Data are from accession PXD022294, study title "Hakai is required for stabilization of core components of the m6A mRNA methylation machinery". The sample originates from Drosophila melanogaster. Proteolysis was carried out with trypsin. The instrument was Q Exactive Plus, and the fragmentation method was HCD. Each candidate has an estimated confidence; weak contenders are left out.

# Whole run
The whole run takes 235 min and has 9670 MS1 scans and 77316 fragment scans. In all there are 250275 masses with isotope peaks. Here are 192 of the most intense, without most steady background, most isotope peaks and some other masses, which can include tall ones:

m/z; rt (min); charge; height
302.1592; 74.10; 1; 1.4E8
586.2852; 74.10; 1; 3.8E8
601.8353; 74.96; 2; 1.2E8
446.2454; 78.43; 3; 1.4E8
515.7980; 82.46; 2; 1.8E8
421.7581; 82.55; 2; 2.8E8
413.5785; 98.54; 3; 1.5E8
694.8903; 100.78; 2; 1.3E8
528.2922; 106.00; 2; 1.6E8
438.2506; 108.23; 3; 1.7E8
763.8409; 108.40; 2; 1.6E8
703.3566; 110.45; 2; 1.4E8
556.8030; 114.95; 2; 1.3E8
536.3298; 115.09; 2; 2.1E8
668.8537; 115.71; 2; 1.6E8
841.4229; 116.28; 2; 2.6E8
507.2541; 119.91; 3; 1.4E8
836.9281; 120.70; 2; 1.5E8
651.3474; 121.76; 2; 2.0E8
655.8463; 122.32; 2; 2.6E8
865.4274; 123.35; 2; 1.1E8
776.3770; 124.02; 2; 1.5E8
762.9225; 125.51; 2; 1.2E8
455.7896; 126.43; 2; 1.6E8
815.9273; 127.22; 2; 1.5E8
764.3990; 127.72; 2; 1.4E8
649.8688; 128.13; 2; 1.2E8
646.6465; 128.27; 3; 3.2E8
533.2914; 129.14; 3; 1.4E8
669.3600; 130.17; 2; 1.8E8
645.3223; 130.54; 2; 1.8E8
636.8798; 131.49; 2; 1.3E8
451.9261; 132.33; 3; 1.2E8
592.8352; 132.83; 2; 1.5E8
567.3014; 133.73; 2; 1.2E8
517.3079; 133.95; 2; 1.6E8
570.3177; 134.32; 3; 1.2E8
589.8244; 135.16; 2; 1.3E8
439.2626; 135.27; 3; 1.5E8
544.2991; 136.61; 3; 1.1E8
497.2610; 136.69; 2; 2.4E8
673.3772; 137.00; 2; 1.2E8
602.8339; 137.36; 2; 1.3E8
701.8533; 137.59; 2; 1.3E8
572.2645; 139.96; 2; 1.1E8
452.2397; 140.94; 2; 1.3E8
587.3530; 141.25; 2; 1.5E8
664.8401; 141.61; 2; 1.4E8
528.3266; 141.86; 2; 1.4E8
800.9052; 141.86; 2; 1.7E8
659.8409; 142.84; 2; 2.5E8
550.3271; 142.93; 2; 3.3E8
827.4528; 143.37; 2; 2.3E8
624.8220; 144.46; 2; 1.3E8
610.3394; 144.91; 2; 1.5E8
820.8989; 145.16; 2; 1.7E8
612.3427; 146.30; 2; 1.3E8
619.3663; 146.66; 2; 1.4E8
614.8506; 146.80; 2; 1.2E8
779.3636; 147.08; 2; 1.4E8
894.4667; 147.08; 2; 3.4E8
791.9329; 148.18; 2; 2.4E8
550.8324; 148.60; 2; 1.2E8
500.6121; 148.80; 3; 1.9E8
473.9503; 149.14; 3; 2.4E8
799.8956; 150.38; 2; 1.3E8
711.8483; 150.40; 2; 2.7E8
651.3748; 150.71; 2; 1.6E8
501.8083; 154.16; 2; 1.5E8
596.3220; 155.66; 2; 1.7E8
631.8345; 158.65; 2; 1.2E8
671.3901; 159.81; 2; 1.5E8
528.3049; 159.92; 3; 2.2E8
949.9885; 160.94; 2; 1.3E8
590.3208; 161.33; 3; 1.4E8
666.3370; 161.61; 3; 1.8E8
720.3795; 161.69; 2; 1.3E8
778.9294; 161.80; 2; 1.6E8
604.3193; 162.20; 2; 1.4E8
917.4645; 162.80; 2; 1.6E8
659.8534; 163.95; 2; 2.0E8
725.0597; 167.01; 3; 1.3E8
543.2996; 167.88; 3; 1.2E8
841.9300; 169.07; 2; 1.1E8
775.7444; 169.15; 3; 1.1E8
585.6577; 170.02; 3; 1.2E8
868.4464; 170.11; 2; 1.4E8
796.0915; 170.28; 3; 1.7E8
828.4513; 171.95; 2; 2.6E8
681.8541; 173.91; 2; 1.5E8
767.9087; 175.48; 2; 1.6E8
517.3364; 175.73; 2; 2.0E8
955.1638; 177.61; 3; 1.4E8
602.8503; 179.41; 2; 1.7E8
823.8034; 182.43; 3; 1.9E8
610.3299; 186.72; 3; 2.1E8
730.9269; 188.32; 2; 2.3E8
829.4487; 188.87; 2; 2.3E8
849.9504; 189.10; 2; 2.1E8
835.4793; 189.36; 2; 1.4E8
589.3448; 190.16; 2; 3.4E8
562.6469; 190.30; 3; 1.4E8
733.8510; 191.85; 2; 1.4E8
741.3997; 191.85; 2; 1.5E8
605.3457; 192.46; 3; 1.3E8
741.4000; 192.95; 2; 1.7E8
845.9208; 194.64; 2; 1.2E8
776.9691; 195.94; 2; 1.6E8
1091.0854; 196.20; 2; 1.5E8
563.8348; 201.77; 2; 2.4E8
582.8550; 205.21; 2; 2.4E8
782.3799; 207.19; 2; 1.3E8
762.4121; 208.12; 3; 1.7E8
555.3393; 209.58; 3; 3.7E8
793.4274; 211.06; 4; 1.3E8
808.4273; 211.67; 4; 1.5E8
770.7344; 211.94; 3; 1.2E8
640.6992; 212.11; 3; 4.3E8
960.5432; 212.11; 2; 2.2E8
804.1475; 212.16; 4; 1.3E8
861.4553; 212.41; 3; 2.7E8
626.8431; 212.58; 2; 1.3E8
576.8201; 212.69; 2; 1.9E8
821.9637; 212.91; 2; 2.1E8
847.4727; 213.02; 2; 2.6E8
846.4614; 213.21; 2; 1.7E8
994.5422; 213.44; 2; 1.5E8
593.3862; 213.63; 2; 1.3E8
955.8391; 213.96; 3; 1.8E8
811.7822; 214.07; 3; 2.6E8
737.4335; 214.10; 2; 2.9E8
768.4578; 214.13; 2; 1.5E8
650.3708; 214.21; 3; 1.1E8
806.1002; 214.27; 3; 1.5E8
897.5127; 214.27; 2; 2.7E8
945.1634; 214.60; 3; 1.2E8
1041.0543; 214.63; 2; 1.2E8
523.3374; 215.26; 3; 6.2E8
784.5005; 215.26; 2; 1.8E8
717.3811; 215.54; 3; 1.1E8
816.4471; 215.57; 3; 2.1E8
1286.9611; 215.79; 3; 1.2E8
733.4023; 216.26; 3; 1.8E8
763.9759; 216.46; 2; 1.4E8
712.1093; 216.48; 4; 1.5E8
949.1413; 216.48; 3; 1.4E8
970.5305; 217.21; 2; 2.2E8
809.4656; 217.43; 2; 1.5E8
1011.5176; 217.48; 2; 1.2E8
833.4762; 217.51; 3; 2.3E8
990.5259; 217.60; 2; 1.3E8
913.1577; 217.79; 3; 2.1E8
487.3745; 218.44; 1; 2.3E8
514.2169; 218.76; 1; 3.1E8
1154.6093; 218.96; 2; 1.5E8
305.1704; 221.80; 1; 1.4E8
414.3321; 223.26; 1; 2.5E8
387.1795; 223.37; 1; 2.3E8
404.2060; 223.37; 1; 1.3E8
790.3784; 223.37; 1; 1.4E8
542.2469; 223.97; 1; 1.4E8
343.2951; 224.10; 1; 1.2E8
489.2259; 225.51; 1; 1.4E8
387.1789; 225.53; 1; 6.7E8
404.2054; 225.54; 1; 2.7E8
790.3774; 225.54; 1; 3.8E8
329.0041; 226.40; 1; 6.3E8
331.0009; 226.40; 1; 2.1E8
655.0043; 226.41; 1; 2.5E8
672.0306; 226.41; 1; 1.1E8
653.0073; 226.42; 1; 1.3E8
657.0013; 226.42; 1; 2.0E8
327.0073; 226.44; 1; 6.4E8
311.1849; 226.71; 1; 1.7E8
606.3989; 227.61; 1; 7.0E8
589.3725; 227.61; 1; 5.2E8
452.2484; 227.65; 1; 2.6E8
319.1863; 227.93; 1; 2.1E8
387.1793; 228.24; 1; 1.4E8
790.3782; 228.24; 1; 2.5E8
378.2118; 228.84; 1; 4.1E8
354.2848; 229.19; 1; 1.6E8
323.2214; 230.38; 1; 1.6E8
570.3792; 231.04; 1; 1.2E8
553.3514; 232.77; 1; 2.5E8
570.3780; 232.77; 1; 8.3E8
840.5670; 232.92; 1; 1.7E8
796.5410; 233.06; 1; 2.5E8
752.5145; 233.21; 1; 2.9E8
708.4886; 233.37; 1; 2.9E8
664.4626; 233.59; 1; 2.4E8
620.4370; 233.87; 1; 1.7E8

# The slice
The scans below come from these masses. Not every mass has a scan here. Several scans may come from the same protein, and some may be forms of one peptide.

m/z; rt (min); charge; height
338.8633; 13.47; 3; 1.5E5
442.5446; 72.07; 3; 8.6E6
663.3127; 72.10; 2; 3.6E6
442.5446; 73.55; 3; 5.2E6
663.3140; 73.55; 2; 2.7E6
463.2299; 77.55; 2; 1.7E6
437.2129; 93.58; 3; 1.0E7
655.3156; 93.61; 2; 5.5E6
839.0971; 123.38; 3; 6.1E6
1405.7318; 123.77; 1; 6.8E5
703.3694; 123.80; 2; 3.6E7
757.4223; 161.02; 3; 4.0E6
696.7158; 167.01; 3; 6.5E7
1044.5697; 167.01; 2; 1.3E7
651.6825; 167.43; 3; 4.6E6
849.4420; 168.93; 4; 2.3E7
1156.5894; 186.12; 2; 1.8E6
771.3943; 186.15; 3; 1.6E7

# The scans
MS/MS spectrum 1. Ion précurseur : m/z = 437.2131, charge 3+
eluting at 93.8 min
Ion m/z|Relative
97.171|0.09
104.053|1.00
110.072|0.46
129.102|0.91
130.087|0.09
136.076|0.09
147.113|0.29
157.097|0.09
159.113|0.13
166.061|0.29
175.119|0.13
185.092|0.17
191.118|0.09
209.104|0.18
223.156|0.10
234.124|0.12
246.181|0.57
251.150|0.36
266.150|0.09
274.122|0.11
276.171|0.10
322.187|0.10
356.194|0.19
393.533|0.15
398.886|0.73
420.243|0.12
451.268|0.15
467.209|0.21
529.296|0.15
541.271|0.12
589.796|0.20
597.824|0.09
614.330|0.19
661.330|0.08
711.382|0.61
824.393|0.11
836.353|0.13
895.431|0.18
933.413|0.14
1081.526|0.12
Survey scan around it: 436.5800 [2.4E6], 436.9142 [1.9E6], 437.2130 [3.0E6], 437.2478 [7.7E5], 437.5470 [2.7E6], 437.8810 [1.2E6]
Assignment: MPSVAYHYDVK [secure, 99%]
Ion assignments: {"M immonium": 104.053, "H immonium": 110.072, "y1-H2O": 129.102, "y1-NH3": 130.087, "Y immonium": 136.076, "y1": 147.113, "y2": 246.181, "y10 3+": 393.533, "y9 2+": 541.271, "y10 2+": 589.796, "y5": 661.330, "y6": 824.393, "y7": 895.431, "y9": 1081.526}

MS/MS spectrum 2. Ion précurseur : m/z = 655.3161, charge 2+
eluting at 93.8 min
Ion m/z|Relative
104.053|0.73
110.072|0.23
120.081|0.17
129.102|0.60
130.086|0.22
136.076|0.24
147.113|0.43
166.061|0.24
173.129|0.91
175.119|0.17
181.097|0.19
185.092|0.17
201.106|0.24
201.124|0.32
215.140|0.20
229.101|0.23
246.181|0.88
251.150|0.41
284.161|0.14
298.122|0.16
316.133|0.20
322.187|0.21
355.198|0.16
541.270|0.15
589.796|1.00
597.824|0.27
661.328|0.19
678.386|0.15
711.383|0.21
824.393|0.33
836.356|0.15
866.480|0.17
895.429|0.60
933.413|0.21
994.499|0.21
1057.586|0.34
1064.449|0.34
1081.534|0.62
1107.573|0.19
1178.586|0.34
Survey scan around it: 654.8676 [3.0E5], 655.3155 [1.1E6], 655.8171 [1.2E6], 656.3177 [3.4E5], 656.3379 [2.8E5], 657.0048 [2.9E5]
The same neutral mass as scan 1, in a different charge state and at about the same time. The peaks in common include that scan's y1, y2, y5, y6, y7, y9, y9 2+ and y10 2+.
Assignment: MPSVAYHYDVK [secure, 99%]
Ion assignments: {"M immonium": 104.053, "H immonium": 110.072, "y1-H2O": 129.102, "y1-NH3": 130.086, "Y immonium": 136.076, "y1": 147.113, "int. PS": 185.092, "a2": 201.106, "b2": 229.101, "y2": 246.181, "int. PSV": 284.161, "b3-H2O": 298.122, "b3": 316.133, "int. PSVA": 355.198, "y9 2+": 541.270, "y10 2+": 589.796, "y5": 661.328, "y6": 824.393, "y7": 895.429, "y8": 994.499, "b9": 1064.449, "y9": 1081.534, "y10": 1178.586}

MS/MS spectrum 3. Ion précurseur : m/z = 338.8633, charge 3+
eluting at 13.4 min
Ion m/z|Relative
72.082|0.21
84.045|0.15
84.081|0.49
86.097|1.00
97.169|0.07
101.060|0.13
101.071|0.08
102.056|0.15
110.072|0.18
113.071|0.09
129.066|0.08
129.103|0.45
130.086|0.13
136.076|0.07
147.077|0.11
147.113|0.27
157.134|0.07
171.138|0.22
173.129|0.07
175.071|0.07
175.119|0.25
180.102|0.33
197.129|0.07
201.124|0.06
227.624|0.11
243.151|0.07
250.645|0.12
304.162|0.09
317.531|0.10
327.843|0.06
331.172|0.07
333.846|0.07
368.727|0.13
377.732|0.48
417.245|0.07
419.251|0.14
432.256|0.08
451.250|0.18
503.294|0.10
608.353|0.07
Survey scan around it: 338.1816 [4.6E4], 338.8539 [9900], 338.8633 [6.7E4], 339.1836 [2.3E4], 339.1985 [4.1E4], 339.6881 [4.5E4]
Assignment: IM[Oxidation]PERPKK [favoured, 65%]
Ion assignments: {"E-H2O immonium": 84.045, "K-NH3 immonium": 84.081, "L/I immonium": 86.097, "E immonium": 102.056, "y1-H2O": 129.103, "y1-NH3": 130.086, "y1": 147.113, "b2-CH4SO": 197.129, "precursor-CH4SO 3+": 317.531, "y6-H2O 2+": 368.727, "y6 2+": 377.732, "y7-CH4SO 2+": 419.251, "y7 2+": 451.250, "int. PERPK": 608.353}

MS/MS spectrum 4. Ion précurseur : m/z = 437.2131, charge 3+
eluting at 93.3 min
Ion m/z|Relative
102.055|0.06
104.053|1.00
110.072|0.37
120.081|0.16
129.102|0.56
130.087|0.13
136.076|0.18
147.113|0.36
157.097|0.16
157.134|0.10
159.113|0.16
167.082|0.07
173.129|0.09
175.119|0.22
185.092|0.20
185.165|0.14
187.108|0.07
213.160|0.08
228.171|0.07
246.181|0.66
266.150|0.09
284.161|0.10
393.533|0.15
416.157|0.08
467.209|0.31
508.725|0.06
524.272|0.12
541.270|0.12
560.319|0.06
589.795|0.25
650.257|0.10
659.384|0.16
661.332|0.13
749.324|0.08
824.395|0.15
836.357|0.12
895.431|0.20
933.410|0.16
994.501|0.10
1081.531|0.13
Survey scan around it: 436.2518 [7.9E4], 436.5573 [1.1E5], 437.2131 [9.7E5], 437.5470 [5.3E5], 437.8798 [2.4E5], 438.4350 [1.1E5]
The same precursor as scan 1 and at about the same time. Recurring here: scan 1's y2, y5, y6, y7, y9, y9 2+, y10 2+ and y10 3+.
Assignment: MPSVAYHYDVK [secure, 99%]
Ion assignments: {"M immonium": 104.053, "H immonium": 110.072, "y1-H2O": 129.102, "y1-NH3": 130.087, "Y immonium": 136.076, "y1": 147.113, "int. PS-CO": 157.097, "int. SV-CO": 159.113, "int. PS-H2O": 167.082, "int. PS": 185.092, "int. SV": 187.108, "y2-H2O": 228.171, "y2": 246.181, "int. PSV-H2O": 266.150, "int. PSV": 284.161, "y10 3+": 393.533, "int. HYD": 416.157, "y4": 524.272, "y9 2+": 541.270, "y10 2+": 589.795, "y5": 661.332, "y6": 824.395, "y7": 895.431, "y8": 994.501, "y9": 1081.531}

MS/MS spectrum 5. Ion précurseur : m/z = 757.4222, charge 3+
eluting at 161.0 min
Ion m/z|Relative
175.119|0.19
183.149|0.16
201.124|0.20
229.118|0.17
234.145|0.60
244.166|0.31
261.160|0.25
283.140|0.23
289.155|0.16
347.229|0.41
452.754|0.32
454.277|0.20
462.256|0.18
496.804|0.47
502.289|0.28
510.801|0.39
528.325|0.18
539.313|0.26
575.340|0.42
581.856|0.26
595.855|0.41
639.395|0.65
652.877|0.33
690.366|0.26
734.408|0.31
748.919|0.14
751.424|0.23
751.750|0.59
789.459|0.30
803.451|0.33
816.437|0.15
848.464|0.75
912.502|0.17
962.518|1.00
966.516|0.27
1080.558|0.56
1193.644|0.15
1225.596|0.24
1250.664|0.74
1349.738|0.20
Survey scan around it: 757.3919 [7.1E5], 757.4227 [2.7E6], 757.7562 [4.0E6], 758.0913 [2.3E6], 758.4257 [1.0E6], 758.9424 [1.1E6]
Assignment: [Delta:H(2)C(2)]-RGTIGKPGQVGINYLDLDLSK [uncertain, 55%]
Ion assignments: {"int. LS": 201.124, "int. LD": 229.118, "y2": 234.145, "int. PGQ": 283.140, "y3": 347.229, "b9-NH3 2+": 452.754, "b4": 454.277, "y4": 462.256, "b10-NH3 2+": 502.289, "b10 2+": 510.801, "b11 2+": 539.313, "y5": 575.340, "b12 2+": 595.855, "b6": 639.395, "b13 2+": 652.877, "y6": 690.366, "b14 2+": 734.408, "precursor-H2O 3+": 751.424, "precursor-NH3 3+": 751.750, "y7": 803.451, "y15 2+": 816.437, "b16 2+": 848.464, "b18 2+": 962.518, "y8": 966.516, "y9": 1080.558, "y10": 1193.644, "y11": 1250.664, "y12": 1349.738}

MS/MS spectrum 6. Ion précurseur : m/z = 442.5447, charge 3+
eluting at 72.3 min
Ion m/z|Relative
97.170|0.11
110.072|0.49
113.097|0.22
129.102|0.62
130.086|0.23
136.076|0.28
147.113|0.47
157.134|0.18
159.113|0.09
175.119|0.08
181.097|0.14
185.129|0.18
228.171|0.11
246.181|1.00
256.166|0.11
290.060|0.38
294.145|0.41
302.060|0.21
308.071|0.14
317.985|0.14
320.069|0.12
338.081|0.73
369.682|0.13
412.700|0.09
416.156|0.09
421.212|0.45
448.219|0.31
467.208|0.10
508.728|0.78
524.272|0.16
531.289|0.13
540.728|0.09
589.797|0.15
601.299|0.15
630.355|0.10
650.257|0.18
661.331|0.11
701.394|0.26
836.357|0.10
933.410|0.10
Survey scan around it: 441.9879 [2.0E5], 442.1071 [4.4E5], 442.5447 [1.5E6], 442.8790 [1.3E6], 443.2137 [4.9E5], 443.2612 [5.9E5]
Compared with scan 2, the neutral mass is about 15.99 Da heavier. Shared peaks include that scan's y1, y2, y5 and y10 2+.
Assignment: M[Oxidation]PSVAYHYDVK [secure, 99%]
Ion assignments: {"H immonium": 110.072, "y1-H2O": 129.102, "y1-NH3": 130.086, "Y immonium": 136.076, "y1": 147.113, "b2-CH4SO": 181.097, "y2-H2O": 228.171, "y2": 246.181, "y6 2+": 412.700, "int. HYD": 416.156, "precursor-CH4SO 3+": 421.212, "y7 2+": 448.219, "y4": 524.272, "b9 2+": 540.728, "y10 2+": 589.797, "b6-CH4SO": 601.299, "y5": 661.331}

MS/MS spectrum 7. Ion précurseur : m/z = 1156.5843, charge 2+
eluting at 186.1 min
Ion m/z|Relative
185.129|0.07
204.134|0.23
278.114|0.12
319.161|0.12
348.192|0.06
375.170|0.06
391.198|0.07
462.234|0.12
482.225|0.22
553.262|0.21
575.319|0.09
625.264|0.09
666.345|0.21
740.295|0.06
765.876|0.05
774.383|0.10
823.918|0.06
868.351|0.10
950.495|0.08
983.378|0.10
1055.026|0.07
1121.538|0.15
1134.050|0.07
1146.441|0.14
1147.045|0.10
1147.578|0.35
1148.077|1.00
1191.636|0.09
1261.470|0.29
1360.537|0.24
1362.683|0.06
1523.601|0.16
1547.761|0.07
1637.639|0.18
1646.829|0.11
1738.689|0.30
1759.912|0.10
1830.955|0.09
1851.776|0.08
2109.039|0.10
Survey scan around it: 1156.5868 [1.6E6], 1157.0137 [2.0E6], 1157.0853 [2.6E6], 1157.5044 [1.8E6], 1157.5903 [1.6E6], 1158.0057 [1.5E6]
Assignment: QAFEQFRVDQLGGAVLAYDGK [probable, 90%]
Ion assignments: {"y2": 204.134, "y3": 319.161, "y4": 482.225, "y5": 553.262, "y6": 666.345, "b14-NH3 2+": 765.876, "b14 2+": 774.383, "b15 2+": 823.918, "y10": 950.495, "b19 2+": 1055.026, "b9": 1121.538, "precursor-H2O 2+": 1147.578, "precursor-NH3 2+": 1148.077, "y12": 1191.636, "b11": 1362.683, "b14": 1547.761, "b15": 1646.829, "b16": 1759.912, "b17": 1830.955, "b19": 2109.039}
Probably mixed in: ALYNLTNYVDYDQDSYC[Nethylmaleimide]K (2+), giving b2 185.129, b3 348.192, y2 375.170, b4 462.234, b5 575.319, y4 625.264, y5 740.295, y6 868.351, y7 983.378, y8 1146.441, y9 1261.470, y10 1360.537, y11 1523.601, y12 1637.639, y13 1738.689, y14 1851.776

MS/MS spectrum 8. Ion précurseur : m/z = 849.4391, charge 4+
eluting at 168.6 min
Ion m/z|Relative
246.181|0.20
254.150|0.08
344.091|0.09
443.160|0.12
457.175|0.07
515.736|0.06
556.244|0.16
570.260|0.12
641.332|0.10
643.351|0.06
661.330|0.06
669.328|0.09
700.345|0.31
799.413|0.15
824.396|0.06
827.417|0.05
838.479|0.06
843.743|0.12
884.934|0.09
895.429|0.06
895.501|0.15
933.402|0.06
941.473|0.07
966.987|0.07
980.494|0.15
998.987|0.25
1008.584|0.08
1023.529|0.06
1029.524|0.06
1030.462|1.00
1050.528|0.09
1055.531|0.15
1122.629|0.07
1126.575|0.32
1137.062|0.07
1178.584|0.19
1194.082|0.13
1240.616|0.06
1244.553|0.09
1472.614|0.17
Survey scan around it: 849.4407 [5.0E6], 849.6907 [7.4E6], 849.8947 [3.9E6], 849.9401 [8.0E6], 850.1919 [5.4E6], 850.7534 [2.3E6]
Relative to scan 2, this peptide measures about 2085.11 Da heavier. Recurring here: scan 2's y2, y5, y6, y7 and y10.
Assignment: GTIGKPGQVGINYLDLDLSKM[Oxidation]PSVAYHYDVK [probable, 90%]
Ion assignments: {"y2": 246.181, "b3-H2O": 254.150, "b13 2+": 643.351, "y5": 661.330, "y6": 824.396, "y14 2+": 827.417, "b9": 838.479, "y15 2+": 884.934, "y7": 895.429, "b10": 895.501, "y16 2+": 941.473, "y17-CH4SO 2+": 966.987, "y17 2+": 998.987, "b11": 1008.584, "y18-CH4SO 2+": 1023.529, "b29 3+": 1050.528, "y18 2+": 1055.531, "b12": 1122.629, "y19 2+": 1137.062, "y10": 1178.584, "y20 2+": 1194.082}
Probably mixed in: ILC[Nethylmaleimide]DVPC[Nethylmaleimide]SGDGTLR (2+), giving b4 570.260, b5 669.328, y9 1030.462, y11 1244.553, y12 1472.614

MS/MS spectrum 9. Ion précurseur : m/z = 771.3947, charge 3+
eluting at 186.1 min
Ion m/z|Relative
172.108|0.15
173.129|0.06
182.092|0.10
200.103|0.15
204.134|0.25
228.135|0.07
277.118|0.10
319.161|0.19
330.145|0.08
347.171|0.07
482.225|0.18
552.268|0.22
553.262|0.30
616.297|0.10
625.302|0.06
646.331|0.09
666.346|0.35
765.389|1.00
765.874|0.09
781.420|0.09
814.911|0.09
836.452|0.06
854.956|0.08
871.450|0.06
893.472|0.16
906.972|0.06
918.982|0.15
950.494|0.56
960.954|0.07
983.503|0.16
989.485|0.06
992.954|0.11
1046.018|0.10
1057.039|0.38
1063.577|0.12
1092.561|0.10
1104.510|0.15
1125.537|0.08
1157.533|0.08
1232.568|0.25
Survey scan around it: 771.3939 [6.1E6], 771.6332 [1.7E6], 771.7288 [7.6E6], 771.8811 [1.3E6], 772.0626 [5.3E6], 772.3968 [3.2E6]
Same neutral mass as scan 7, at another charge and at about the same time. Recurring here: that scan's y2, y3, y4, y5, y6 and y10.
Assignment: QAFEQFRVDQLGGAVLAYDGK [secure, 99%]
Ion assignments: {"a2": 172.108, "b2-H2O": 182.092, "b2": 200.103, "y2": 204.134, "int. LGG": 228.135, "int. FE": 277.118, "y3": 319.161, "b3-NH3": 330.145, "b3": 347.171, "y4": 482.225, "b9-H2O 2+": 552.268, "y5": 553.262, "b10-H2O 2+": 616.297, "b10 2+": 625.302, "y6": 666.346, "precursor-H2O 3+": 765.389, "b14-NH3 2+": 765.874, "y15 2+": 781.420, "b15-H2O 2+": 814.911, "y8": 836.452, "y16 2+": 854.956, "b16-H2O 2+": 871.450, "y9": 893.472, "b17-H2O 2+": 906.972, "y17 2+": 918.982, "y10": 950.494, "y18 2+": 983.503, "b8-NH3": 989.485, "b19-H2O 2+": 1046.018, "y19 2+": 1057.039, "y11": 1063.577, "y20 2+": 1092.561, "b9-NH3": 1104.510, "b10-NH3": 1232.568}

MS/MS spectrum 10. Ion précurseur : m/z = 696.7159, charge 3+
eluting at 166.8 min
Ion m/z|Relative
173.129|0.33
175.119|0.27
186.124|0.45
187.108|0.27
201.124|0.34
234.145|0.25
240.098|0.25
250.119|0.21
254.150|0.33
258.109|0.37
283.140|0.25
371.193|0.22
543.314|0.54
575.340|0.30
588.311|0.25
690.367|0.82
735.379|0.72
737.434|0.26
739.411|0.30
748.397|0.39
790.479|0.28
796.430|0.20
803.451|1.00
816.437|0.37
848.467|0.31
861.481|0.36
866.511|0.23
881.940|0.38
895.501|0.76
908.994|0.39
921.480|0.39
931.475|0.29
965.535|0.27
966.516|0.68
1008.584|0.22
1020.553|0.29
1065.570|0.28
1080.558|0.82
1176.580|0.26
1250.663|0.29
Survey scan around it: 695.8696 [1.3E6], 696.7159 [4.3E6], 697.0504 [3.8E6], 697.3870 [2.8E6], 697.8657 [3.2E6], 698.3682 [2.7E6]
Assignment: GTIGKPGQVGINYLDLDLSK [secure, 99%]
Ion assignments: {"int. LS-CO": 173.129, "int. GK": 186.124, "int. LS": 201.124, "y2": 234.145, "b3-H2O": 254.150, "int. PGQ": 283.140, "y5": 575.340, "y6": 690.367, "b8": 739.411, "b15-H2O 2+": 748.397, "y7": 803.451, "y15 2+": 816.437, "b10": 895.501, "y17 2+": 908.994, "y18 2+": 965.535, "y8": 966.516, "b11": 1008.584, "y9": 1080.558, "y11": 1250.663}

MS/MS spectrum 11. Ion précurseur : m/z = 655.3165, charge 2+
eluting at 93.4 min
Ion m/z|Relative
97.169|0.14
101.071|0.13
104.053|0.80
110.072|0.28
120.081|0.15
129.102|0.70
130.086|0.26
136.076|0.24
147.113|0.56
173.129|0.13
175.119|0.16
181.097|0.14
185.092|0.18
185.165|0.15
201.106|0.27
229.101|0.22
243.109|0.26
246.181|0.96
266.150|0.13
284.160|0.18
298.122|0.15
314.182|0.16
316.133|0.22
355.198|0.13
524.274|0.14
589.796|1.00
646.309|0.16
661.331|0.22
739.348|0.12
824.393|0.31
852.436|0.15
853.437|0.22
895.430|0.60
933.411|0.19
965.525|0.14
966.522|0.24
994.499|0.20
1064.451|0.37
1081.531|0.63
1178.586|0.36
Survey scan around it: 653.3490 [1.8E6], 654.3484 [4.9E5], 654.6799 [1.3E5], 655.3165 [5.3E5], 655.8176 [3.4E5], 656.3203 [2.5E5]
Same precursor as scan 2 and at about the same time. The peaks in common include scan 2's y2, y5, y6, y7, y8, y9, y10 and y10 2+.
Assignment: MPSVAYHYDVK [secure, 99%]
Ion assignments: {"M immonium": 104.053, "H immonium": 110.072, "y1-H2O": 129.102, "y1-NH3": 130.086, "Y immonium": 136.076, "y1": 147.113, "int. PS": 185.092, "a2": 201.106, "b2": 229.101, "y2": 246.181, "int. PSV-H2O": 266.150, "int. PSV": 284.160, "b3-H2O": 298.122, "b3": 316.133, "int. PSVA": 355.198, "y4": 524.274, "y10 2+": 589.796, "precursor-H2O 2+": 646.309, "y5": 661.331, "y6": 824.393, "y7": 895.430, "y8": 994.499, "b9": 1064.451, "y9": 1081.531, "y10": 1178.586}

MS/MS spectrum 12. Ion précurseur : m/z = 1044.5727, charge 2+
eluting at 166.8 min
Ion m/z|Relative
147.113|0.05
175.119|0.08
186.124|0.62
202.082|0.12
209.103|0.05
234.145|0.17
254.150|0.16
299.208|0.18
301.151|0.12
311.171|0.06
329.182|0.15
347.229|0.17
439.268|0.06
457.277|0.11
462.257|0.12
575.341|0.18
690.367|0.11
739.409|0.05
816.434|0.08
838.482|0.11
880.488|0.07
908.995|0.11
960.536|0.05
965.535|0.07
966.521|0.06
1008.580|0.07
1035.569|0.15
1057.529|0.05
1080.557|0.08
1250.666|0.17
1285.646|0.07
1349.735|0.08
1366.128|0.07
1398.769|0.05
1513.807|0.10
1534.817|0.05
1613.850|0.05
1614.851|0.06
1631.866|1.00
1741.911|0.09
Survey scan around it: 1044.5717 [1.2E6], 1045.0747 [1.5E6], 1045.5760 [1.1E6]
Same neutral mass as scan 10, at another charge and at about the same time. Shared peaks include that scan's y5, y6, y8, y9, y11, y15 2+, y17 2+ and y18 2+.
Assignment: GTIGKPGQVGINYLDLDLSK [secure, 99%]
Ion assignments: {"y1": 147.113, "int. GK": 186.124, "y2": 234.145, "b3-H2O": 254.150, "int. IGK": 299.208, "b4-H2O": 311.171, "b4": 329.182, "y3": 347.229, "b5-H2O": 439.268, "b5": 457.277, "y4": 462.257, "y5": 575.341, "y6": 690.367, "b8": 739.409, "y15 2+": 816.434, "b9": 838.482, "y16 2+": 880.488, "y17 2+": 908.995, "y18 2+": 965.535, "y8": 966.521, "b11": 1008.580, "precursor-H2O 2+": 1035.569, "y9": 1080.557, "y11": 1250.666, "y12": 1349.735, "b14": 1398.769, "b15": 1513.807, "y14": 1534.817, "y15-H2O": 1613.850, "y15-NH3": 1614.851, "y15": 1631.866, "b17": 1741.911}

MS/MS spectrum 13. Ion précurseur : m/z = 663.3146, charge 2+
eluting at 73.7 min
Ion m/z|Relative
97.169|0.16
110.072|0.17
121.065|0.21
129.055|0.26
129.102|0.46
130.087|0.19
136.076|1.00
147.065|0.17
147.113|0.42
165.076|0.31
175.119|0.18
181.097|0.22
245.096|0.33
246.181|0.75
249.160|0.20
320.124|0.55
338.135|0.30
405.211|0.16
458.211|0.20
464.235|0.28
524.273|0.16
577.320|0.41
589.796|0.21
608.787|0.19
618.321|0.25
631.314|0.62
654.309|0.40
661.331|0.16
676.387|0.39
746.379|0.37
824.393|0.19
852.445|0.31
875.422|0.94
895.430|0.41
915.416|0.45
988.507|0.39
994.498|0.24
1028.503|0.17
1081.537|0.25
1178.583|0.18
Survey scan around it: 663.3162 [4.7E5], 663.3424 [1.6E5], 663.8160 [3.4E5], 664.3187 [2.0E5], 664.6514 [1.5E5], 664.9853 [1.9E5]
The same neutral mass as scan 6, at another charge. The peaks in common include scan 6's y1, y2, y4, y5 and y10 2+.
Assignment: M[Oxidation]PSVAYHYDVK [secure, 99%]
Ion assignments: {"H immonium": 110.072, "y1-H2O": 129.102, "y1-NH3": 130.087, "Y immonium": 136.076, "y1": 147.113, "b2-CH4SO": 181.097, "b2": 245.096, "y2": 246.181, "y4": 524.273, "y10 2+": 589.796, "precursor-CH4SO 2+": 631.314, "precursor-H2O 2+": 654.309, "y5": 661.331, "y6": 824.393, "y7": 895.430, "y8": 994.498, "y9": 1081.537, "y10": 1178.583}

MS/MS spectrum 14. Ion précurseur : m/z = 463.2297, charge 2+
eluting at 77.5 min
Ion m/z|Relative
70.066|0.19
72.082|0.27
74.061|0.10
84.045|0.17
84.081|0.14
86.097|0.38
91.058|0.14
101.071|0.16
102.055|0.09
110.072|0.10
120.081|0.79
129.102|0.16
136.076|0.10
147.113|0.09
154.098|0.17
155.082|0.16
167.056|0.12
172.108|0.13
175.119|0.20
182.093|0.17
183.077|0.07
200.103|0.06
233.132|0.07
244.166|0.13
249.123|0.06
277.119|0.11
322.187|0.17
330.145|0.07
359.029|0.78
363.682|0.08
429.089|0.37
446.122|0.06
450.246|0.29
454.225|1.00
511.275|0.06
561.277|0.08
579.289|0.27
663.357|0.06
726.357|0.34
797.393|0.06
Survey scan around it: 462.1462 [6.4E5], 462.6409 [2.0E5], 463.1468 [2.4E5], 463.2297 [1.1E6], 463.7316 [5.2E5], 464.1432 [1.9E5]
Assignment: QAFEQFR [secure, 99%]
Ion assignments: {"E-H2O immonium": 84.045, "a1": 101.071, "E immonium": 102.055, "F immonium": 120.081, "a2": 172.108, "y1": 175.119, "b2-H2O": 182.093, "b2-NH3": 183.077, "b2": 200.103, "int. FE-CO": 249.123, "int. FE": 277.119, "y2": 322.187, "b3-NH3": 330.145, "y5 2+": 363.682, "y3": 450.246, "precursor-H2O 2+": 454.225, "y4-H2O": 561.277, "y4": 579.289, "y5": 726.357, "y6": 797.393}

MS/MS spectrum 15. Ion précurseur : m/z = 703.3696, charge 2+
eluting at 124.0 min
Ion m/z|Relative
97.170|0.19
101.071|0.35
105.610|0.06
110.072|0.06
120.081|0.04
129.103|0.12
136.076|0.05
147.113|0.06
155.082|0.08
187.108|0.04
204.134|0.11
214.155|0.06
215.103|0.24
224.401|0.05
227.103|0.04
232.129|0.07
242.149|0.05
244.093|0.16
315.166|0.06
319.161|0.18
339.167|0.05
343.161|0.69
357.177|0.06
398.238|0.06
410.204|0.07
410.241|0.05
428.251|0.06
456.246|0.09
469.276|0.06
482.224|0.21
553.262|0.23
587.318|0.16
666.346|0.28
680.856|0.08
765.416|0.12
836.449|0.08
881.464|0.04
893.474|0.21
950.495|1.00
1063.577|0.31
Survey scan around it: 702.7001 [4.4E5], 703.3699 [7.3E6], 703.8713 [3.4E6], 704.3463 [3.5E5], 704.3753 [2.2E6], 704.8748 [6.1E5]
Relative to scan 7, the neutral mass is about 906.43 Da lighter. The peaks in common include scan 7's y2, y3, y4, y5, y6 and y10. Moved by the same mass: that scan's b9 to 215.103 (b2 here), b11 to 456.246 (b4 here).
Assignment: VDQLGGAVLAYDGK [secure, 99%]
Ion assignments: {"Q immonium": 101.071, "y1-H2O": 129.103, "Y immonium": 136.076, "y1": 147.113, "a2": 187.108, "y2": 204.134, "int. QL-CO": 214.155, "b2": 215.103, "int. QL": 242.149, "int. DQ": 244.093, "a3": 315.166, "y3": 319.161, "b3": 343.161, "int. DQL": 357.177, "a4": 428.251, "b4": 456.246, "y4": 482.224, "y5": 553.262, "y12-H2O 2+": 587.318, "y6": 666.346, "y7": 765.416, "y8": 836.449, "y9": 893.474, "y10": 950.495, "y11": 1063.577}

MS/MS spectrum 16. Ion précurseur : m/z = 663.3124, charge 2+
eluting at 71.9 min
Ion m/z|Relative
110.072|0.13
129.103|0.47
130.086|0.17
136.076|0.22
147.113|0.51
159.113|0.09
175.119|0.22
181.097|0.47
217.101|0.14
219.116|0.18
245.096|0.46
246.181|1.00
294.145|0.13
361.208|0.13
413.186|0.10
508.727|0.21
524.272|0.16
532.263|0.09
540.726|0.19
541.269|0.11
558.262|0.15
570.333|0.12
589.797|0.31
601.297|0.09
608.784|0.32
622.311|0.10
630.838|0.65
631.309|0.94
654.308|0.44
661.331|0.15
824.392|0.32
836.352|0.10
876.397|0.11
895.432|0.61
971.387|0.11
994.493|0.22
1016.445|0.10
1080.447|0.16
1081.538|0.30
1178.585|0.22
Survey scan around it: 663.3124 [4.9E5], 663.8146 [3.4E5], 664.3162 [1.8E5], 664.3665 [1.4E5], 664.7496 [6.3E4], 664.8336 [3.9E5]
The same neutral mass as scan 6, in a different charge state and at about the same time. Recurring here: scan 6's b9 2+, y1, y2, y4, y5 and y10 2+.
Assignment: M[Oxidation]PSVAYHYDVK [secure, 99%]
Ion assignments: {"H immonium": 110.072, "y1-H2O": 129.103, "y1-NH3": 130.086, "Y immonium": 136.076, "y1": 147.113, "b2-CH4SO": 181.097, "a2": 217.101, "b2": 245.096, "y2": 246.181, "y3": 361.208, "b4-H2O": 413.186, "y4": 524.272, "y9-H2O 2+": 532.263, "b9 2+": 540.726, "y9 2+": 541.269, "y10 2+": 589.797, "b6-CH4SO": 601.297, "precursor-H2O 2+": 654.308, "y5": 661.331, "y6": 824.392, "y7": 895.432, "y8": 994.493, "b9-CH4SO": 1016.445, "b9": 1080.447, "y9": 1081.538, "y10": 1178.585}

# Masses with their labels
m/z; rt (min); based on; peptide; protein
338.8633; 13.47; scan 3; IM[Oxidation]PERPKK (uncertain); AGO2, if the peptide is right
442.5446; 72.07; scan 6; M[Oxidation]PSVAYHYDVK; AGO2
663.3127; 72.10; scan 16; M[Oxidation]PSVAYHYDVK; AGO2
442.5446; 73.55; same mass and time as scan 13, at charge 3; M[Oxidation]PSVAYHYDVK; AGO2
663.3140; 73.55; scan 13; M[Oxidation]PSVAYHYDVK; AGO2
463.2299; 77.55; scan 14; QAFEQFR; AGO2
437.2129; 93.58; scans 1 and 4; MPSVAYHYDVK; AGO2
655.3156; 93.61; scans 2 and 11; MPSVAYHYDVK; AGO2
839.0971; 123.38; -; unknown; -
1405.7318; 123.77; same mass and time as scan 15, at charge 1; VDQLGGAVLAYDGK; AGO2
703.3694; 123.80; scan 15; VDQLGGAVLAYDGK; AGO2
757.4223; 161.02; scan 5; [Delta:H(2)C(2)]-RGTIGKPGQVGINYLDLDLSK (uncertain); AGO2, if the peptide is right
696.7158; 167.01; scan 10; GTIGKPGQVGINYLDLDLSK; AGO2
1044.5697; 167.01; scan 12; GTIGKPGQVGINYLDLDLSK; AGO2
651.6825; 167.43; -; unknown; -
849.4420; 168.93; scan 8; GTIGKPGQVGINYLDLDLSKM[Oxidation]PSVAYHYDVK; AGO2
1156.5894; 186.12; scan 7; QAFEQFRVDQLGGAVLAYDGK; AGO2
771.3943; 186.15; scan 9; QAFEQFRVDQLGGAVLAYDGK; AGO2

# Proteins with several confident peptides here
- Scans 1, 2, 4, 6, 7, 8, 9, 10, 11, 12, 13, 14, 15 and 16: 6 peptides of Protein argonaute-2 (AGO2, Q9VUQ5). These scans cover residues 408-438 and 450-470 of its 1214 residues. Scans 3 and 5 may belong here too.